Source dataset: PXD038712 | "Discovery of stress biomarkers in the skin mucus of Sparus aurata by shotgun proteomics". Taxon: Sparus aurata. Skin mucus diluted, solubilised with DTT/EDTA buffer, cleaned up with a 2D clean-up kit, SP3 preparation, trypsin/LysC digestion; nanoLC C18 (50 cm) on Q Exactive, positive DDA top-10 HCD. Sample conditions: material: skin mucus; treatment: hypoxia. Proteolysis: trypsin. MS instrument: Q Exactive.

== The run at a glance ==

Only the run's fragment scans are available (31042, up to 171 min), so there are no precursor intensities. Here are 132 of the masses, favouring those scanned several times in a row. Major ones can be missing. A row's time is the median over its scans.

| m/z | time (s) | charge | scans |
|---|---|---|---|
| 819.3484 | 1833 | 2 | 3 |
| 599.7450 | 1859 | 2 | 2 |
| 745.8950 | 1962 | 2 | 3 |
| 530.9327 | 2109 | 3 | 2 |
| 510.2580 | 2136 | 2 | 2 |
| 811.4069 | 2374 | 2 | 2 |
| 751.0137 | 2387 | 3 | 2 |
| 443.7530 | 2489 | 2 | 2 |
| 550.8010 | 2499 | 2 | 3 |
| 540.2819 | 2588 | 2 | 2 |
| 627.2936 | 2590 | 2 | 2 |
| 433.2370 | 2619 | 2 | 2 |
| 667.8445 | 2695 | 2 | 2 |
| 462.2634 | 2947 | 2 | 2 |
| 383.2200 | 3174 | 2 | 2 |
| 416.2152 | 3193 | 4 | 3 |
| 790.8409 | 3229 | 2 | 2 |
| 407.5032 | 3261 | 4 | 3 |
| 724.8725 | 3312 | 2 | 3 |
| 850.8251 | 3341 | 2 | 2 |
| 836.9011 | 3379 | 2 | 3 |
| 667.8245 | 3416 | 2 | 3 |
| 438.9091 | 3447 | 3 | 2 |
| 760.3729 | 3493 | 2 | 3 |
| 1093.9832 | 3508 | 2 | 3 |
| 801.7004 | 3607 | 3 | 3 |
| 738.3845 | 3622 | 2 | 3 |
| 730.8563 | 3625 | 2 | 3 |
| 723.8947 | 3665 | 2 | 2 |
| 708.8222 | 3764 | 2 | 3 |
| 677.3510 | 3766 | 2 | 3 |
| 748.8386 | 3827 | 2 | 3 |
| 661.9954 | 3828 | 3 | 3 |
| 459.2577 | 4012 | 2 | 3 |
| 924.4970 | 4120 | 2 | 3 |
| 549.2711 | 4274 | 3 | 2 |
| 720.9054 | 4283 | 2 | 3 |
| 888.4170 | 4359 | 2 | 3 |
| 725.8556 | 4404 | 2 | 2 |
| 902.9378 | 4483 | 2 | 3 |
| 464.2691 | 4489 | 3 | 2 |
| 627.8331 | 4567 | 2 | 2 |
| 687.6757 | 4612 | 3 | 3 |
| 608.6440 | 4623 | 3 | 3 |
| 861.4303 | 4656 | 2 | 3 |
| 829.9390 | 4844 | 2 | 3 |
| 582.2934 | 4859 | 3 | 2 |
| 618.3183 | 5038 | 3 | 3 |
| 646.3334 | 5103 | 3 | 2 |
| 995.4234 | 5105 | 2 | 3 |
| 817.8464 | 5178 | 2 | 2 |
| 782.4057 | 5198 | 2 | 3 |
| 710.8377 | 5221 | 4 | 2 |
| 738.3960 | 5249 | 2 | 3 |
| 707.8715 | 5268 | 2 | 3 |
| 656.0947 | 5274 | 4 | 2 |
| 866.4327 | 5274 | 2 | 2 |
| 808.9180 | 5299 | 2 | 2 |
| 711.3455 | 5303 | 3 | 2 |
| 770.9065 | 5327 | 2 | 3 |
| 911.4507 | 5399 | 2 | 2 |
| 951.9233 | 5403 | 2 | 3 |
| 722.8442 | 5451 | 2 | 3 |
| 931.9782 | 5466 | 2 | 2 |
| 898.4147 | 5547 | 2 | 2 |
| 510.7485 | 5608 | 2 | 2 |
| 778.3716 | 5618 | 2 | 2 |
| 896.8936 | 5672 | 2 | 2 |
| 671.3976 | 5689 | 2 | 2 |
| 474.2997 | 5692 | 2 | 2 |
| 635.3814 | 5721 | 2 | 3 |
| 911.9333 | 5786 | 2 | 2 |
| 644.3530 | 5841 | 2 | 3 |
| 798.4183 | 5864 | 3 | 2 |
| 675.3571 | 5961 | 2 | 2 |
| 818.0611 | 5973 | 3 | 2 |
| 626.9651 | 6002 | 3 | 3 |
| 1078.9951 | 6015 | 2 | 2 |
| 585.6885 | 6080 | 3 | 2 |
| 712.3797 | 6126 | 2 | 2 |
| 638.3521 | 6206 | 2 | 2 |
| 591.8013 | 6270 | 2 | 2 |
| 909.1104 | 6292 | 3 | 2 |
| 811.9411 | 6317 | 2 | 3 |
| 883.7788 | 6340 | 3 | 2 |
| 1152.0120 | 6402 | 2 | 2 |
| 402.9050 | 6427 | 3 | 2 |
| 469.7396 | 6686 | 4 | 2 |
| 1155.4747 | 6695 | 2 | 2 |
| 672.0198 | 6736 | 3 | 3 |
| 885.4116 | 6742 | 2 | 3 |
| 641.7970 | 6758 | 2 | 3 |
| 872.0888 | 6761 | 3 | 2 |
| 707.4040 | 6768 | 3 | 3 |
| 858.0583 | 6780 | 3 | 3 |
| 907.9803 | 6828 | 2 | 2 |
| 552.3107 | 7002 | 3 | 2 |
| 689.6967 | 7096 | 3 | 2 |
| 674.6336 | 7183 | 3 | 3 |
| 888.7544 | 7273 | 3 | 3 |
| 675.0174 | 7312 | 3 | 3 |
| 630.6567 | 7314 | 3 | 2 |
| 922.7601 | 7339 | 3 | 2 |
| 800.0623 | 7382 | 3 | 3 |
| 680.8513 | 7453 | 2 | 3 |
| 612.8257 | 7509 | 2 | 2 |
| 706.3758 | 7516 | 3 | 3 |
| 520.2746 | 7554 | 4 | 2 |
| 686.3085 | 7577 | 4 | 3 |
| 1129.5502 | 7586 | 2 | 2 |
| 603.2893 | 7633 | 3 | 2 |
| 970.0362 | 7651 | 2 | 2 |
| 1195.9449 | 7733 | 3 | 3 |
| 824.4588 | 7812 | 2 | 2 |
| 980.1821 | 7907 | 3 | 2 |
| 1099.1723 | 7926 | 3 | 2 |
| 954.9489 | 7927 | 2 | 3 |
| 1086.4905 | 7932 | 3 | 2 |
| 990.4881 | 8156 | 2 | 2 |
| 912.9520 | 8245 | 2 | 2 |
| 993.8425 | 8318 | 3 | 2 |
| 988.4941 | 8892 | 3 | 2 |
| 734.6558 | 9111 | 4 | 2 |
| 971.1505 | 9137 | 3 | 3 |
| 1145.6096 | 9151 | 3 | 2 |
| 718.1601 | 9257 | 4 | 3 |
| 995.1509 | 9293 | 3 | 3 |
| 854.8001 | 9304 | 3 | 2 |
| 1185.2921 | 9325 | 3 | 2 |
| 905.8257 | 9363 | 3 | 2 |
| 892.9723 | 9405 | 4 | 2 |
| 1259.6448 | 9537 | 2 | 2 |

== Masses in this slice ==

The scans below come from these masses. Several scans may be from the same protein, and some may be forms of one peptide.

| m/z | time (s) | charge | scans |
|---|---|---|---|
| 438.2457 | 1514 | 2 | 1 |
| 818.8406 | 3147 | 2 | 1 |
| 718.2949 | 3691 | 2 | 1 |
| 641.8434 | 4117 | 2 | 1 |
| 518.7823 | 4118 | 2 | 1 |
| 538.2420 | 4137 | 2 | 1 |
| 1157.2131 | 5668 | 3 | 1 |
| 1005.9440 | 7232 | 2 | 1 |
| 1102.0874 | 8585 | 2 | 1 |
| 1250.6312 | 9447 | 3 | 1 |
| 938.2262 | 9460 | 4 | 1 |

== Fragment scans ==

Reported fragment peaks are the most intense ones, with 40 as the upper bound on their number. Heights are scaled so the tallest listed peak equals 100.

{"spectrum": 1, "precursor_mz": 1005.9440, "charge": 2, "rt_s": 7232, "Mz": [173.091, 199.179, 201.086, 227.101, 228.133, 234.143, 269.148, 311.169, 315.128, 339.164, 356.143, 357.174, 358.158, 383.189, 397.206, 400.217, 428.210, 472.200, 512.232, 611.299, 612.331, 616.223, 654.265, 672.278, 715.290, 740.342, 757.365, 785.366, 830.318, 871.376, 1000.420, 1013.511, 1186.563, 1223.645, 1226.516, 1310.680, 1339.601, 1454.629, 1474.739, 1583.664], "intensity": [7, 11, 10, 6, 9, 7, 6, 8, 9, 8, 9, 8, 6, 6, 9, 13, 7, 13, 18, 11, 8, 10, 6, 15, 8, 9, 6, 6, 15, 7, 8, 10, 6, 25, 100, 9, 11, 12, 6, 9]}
Call: AEGGLEDIPEEMEVDYSK (confidence 99%)
From: U4/U6 small nuclear ribonucleoprotein Prp31 (PRPF31, A0A671XIM9)
Ions assigned: 1226.516: y10; 512.232: y4; 672.278: b7; 400.217: a5; 1454.629: y12; 611.299: y5; 1339.601: y11; 616.223: PEEME internal; 201.086: b2; 356.143: PEE internal; 397.206: y3; 740.342: y6; 315.128: b4; 1583.664: y13; 228.133: GGL internal; 715.290: PEEMEV internal; 1000.420: y8; 357.174: EGGL internal; 428.210: b5; 871.376: y7; 234.143: y2; 173.091: a2; 654.265: b7-H2O; 757.365: a8; 227.101: PE internal; 358.158: LED internal; 785.366: b8

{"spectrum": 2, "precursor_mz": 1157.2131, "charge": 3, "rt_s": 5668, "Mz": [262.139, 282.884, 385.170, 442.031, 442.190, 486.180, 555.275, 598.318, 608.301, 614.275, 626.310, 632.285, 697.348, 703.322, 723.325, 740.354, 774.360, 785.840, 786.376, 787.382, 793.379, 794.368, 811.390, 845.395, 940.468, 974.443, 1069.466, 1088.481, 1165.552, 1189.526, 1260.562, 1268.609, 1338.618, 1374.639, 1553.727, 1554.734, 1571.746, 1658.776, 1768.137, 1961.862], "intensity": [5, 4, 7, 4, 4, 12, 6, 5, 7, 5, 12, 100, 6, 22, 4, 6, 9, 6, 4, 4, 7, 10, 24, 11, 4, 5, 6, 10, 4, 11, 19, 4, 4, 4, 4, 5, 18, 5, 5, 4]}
Call: NAPGTEGLAPAEGTGLASDTSPTIATNEAAAPGSEDK isolated at M+1 (confidence 90%)
From: N-terminal kinase-like protein (SCYL1, A0A671WZ42)
Ions assigned: 632.285: y6; 811.390: b9; 703.322: y7; 1260.562: y13; 1571.746: y16; 486.180: PGSED internal; 845.395: y9; 1189.526: y12; 1088.481: y11; 794.368: b9-NH3; 774.360: y8; 385.170: PGTE internal; 793.379: b9-H2O; 740.354: b8; 555.275: PGTEGL internal; 974.443: y10; 1554.734: y16-H2O M+1; 614.275: y6-H2O; 598.318: PTIATN internal; 1658.776: y17; 262.139: y2; 723.325: b8-NH3; 1553.727: y16-H2O; 442.190: PGTEG internal; 786.376: y16^2; 1165.552: b13

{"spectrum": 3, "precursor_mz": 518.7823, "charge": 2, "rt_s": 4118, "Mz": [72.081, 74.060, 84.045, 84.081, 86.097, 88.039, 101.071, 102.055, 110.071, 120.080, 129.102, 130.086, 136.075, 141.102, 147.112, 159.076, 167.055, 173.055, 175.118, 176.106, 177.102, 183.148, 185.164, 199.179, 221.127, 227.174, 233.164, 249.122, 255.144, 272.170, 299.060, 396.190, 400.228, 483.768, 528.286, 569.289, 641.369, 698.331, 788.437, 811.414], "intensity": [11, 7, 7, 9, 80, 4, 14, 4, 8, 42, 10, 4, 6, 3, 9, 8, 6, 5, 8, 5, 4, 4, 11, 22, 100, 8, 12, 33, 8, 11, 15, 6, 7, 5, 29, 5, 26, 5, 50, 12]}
Call: TFFIQQPR (confidence 99%)
From: Death associated protein 1b (DAPL1, A0A671YTY3)
Ions assigned: 221.127: a2; 86.097: immonium L/I; 788.437: y6; 120.080: immonium F; 249.122: b2; 528.286: y4; 641.369: y5; 101.071: immonium Q; 272.170: y2; 255.144: y2-NH3; 175.118: y1; 400.228: y3; 84.045: immonium Q-NH3; 74.060: a1; 396.190: b3

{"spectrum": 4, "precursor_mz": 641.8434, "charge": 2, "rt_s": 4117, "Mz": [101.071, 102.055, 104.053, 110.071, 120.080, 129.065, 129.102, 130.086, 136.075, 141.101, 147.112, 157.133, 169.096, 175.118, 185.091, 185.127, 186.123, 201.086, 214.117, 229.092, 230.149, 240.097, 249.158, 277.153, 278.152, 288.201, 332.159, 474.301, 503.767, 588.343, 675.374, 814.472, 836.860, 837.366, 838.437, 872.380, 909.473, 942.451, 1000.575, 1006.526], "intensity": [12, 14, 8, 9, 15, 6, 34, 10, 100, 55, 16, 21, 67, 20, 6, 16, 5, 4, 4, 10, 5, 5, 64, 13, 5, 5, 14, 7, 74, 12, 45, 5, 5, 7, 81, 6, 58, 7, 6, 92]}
Call: IYPAYSNSVLR (confidence 99%)
From: Uncharacterized protein (A0A671UBK6)
Ions assigned: 136.075: immonium Y; 1006.526: y9; 838.437: y7; 503.767: y9^2; 169.096: PA internal; 249.158: a2; 909.473: y8; 141.101: PA-CO internal; 675.374: y6; 175.118: y1; 332.159: YPA internal; 277.153: b2; 588.343: y5; 474.301: y4; 288.201: y2

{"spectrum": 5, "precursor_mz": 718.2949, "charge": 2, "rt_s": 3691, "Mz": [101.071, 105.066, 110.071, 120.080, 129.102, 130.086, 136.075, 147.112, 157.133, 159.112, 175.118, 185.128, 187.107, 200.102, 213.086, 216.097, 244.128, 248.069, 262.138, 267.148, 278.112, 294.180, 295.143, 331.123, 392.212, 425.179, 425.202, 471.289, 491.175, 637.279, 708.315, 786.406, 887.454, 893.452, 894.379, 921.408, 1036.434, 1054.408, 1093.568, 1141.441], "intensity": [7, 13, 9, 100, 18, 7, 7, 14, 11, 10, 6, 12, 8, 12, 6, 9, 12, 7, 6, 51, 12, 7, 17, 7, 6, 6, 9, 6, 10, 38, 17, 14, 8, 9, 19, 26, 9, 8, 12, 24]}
Call: FFSC(cam)GEAPDYDK (confidence 99%)
From: glutathione transferase (GSTM3, A0A671TME4)
Ions assigned: 120.080: immonium F; 267.148: a2; 637.279: y5; 1141.441: y10; 894.379: y8; 129.102: y1-H2O; 708.315: y6; 295.143: b2; 147.112: y1; 244.128: y2-H2O; 491.175: PDYD internal; 425.202: y3; 1054.408: y9; 130.086: y1-NH3; 248.069: SC(cam) internal; 136.075: immonium Y; 262.138: y2; 213.086: PD internal

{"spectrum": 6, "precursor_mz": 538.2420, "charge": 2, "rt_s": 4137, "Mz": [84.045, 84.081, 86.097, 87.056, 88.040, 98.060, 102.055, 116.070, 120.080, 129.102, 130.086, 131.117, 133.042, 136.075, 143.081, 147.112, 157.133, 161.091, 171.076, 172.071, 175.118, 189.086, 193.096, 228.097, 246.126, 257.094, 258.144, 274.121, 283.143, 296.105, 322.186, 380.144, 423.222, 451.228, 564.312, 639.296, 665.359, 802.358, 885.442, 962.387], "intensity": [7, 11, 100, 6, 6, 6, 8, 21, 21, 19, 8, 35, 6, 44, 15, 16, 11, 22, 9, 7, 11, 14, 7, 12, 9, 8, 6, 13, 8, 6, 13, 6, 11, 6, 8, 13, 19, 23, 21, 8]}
Call: LC(cam)YTDFEK (confidence 99%)
From: glutathione transferase (GSTM3, A0A671TME4)
Ions assigned: 86.097: immonium L/I; 136.075: immonium Y; 802.358: y6; 120.080: immonium F; 129.102: y1-H2O; 147.112: y1; 274.121: b2; 639.296: y5; 84.081: immonium K-NH3; 423.222: y3; 246.126: a2; 962.387: y7; 102.055: immonium E; 130.086: y1-NH3; 84.045: immonium E-H2O; 88.040: immonium D; 133.042: immonium C(cam); 258.144: y2-H2O; 380.144: YTD internal

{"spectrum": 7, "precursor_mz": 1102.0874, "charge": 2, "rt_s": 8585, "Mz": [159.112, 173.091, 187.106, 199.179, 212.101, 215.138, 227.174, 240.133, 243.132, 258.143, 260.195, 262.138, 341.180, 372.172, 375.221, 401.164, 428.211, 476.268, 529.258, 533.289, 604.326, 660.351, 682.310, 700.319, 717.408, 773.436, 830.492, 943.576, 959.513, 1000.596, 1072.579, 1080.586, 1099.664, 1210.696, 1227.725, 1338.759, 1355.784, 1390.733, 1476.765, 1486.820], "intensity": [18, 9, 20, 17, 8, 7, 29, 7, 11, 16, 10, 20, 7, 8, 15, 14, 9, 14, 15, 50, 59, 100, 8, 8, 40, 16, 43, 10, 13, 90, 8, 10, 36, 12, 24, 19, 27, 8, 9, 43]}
Call: SVATSNR(cit)MQQVGILLAGTLDK (confidence 90%)
From: Death associated protein 1b (DAPL1, A0A671YTY3)
Ions assigned: 1000.596: y10; 604.326: y6; 533.289: y5; 1486.820: y14; 830.492: y8; 717.408: y7; 1099.664: y11; 227.174: IL internal; 1355.784: y13; 1227.725: y12; 262.138: y2; 187.106: b2; 1338.759: y13-NH3; 159.112: a2; 199.179: IL-CO internal; 258.143: b3; 375.221: y3; 476.268: y4; 1210.696: y12-NH3; 943.576: y9; 428.211: b5-H2O; 173.091: AT internal; 700.319: b7-NH3; 240.133: b3-H2O; 341.180: b4-H2O; 215.138: TL internal

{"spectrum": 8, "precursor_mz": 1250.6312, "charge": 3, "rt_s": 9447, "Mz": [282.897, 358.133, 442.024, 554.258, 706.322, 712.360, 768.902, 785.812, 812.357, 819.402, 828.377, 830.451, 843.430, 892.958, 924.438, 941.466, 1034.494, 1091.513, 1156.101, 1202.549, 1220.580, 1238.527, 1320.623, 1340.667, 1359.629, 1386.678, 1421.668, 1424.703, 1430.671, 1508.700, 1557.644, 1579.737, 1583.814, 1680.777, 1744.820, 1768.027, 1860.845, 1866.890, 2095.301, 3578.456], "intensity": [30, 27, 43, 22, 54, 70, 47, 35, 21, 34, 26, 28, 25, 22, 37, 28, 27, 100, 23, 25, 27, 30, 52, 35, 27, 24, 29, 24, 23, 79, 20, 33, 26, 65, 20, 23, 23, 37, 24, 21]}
Call: NNETLQQILTNATIMVVSVTASTTQGSQLSDDELK (confidence 90%)
From: U4/U6 small nuclear ribonucleoprotein Prp31 (PRPF31, A0A671XIM9)
Ions assigned: 1091.513: y10; 1508.700: y14; 1680.777: y16; 706.322: y6; 1320.623: y12; 1866.890: y18; 924.438: b8-NH3; 1340.667: b12; 819.402: y7; 1579.737: y15; 1421.668: y13; 941.466: b8; 1034.494: y9; 358.133: b3; 828.377: b7; 1202.549: y11-NH3; 1424.703: b13-NH3; 554.258: b5-H2O

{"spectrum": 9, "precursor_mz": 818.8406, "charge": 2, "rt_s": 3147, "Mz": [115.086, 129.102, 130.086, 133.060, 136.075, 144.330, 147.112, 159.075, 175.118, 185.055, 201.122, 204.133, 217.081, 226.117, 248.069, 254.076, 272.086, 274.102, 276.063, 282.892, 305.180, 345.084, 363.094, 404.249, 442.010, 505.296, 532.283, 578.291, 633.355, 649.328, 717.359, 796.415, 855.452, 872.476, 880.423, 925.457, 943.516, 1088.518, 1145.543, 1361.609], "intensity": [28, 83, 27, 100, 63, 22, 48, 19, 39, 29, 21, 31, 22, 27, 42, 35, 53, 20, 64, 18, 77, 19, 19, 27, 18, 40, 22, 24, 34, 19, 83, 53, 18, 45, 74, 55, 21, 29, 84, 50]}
Call: N(deam)C(cam)SEGYEYQTVTGK (confidence 99%)
From: Uncharacterized protein (A0A671UBK6)
Ions assigned: 1145.543: y10; 129.102: y1-H2O; 305.180: y3; 276.063: b2; 136.075: immonium Y; 925.457: y8; 796.415: y7; 1361.609: y12; 147.112: y1; 248.069: a2; 505.296: y5; 633.355: y6; 204.133: y2; 1088.518: y9; 404.249: y4; 130.086: y1-NH3; 217.081: SE internal; 201.122: TV internal; 274.102: SEG internal; 159.075: TG internal; 363.094: b3; 345.084: b3-H2O

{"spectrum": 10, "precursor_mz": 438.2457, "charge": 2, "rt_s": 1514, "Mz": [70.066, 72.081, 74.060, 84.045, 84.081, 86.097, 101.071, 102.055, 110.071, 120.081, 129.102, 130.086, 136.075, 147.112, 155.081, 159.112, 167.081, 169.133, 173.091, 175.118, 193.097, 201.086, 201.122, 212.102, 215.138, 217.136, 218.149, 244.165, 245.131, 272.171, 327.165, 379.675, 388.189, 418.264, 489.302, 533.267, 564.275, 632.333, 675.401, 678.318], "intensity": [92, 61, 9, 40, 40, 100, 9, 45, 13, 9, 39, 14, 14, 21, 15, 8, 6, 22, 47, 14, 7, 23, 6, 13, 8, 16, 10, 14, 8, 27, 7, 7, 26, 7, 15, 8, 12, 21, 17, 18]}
Call: AESVASIAK (confidence 99%)
From: U4/U6 small nuclear ribonucleoprotein Prp31 (PRPF31, A0A671XIM9)
Ions assigned: 86.097: immonium L/I; 72.081: immonium V; 173.091: a2; 102.055: immonium E; 84.045: immonium E-H2O; 84.081: immonium K-NH3; 129.102: y1-H2O; 201.086: b2; 147.112: y1; 675.401: y7; 489.302: y5; 130.086: y1-NH3; 218.149: y2; 418.264: y4; 201.122: y2-NH3

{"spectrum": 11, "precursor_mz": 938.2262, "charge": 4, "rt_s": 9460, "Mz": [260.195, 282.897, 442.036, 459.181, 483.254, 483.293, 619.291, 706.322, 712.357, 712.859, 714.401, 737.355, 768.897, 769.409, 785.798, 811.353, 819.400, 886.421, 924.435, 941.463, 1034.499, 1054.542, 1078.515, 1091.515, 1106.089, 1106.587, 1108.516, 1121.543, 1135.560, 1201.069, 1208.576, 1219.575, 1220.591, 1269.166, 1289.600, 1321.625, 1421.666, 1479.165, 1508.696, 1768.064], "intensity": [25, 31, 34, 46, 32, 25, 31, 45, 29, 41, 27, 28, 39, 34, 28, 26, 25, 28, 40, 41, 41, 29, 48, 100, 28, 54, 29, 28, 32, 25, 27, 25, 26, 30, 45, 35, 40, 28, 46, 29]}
Same neutral mass as scan 8, at another charge and at about the same time. Recurring here: that scan's b8, y6, y7, y9, y10, y13 and y14.
Call: NNETLQQILTNATIMVVSVTASTTQGSQLSDDELK (confidence 90%)
From: U4/U6 small nuclear ribonucleoprotein Prp31 (PRPF31, A0A671XIM9)
Ions assigned: 1091.515: y10; 1508.696: y14; 459.181: b4; 706.322: y6; 941.463: b8; 1034.499: y9; 924.435: b8-NH3; 1421.666: y13; 619.291: y5; 1054.542: b9; 811.353: b7-NH3; 819.400: y7; 260.195: y2; 1219.575: y11; 483.293: LQQI internal

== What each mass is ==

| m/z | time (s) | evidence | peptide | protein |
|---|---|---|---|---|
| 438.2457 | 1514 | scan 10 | AESVASIAK | PRPF31 |
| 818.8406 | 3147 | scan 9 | N(deam)C(cam)SEGYEYQTVTGK | Uncharacterized protein (A0A671UBK6) |
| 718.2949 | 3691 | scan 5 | FFSC(cam)GEAPDYDK | GSTM3 |
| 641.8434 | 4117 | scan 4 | IYPAYSNSVLR | Uncharacterized protein (A0A671UBK6) |
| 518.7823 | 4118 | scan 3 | TFFIQQPR | DAPL1 |
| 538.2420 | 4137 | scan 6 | LC(cam)YTDFEK | GSTM3 |
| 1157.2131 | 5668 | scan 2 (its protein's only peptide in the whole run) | NAPGTEGLAPAEGTGLASDTSPTIATNEAAAPGSEDK isolated at M+1 | SCYL1 (rests on one peptide) |
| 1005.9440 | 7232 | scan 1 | AEGGLEDIPEEMEVDYSK | PRPF31 |
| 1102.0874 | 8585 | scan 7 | SVATSNR(cit)MQQVGILLAGTLDK | DAPL1 |
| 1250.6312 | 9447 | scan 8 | NNETLQQILTNATIMVVSVTASTTQGSQLSDDELK | PRPF31 |
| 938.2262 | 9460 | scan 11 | NNETLQQILTNATIMVVSVTASTTQGSQLSDDELK | PRPF31 |

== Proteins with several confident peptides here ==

- Scans 1, 8, 10 and 11: 3 peptides of U4/U6 small nuclear ribonucleoprotein Prp31 (PRPF31, A0A671XIM9). These scans cover residues 40-66 and 164-198 of its 508 residues.
- Scans 3 and 7: 2 peptides of Death associated protein 1b (DAPL1, A0A671YTY3). These scans cover residues 58-78 and 107-114 of its 116 residues.
- Scans 4 and 9: 2 peptides of Uncharacterized protein (A0A671UBK6). These scans cover residues 229-239 and 843-856 of its 1041 residues.
- Scans 5 and 6: 2 peptides of glutathione transferase (GSTM3, A0A671TME4). These scans cover residues 32-43 and 114-121 of its 219 residues.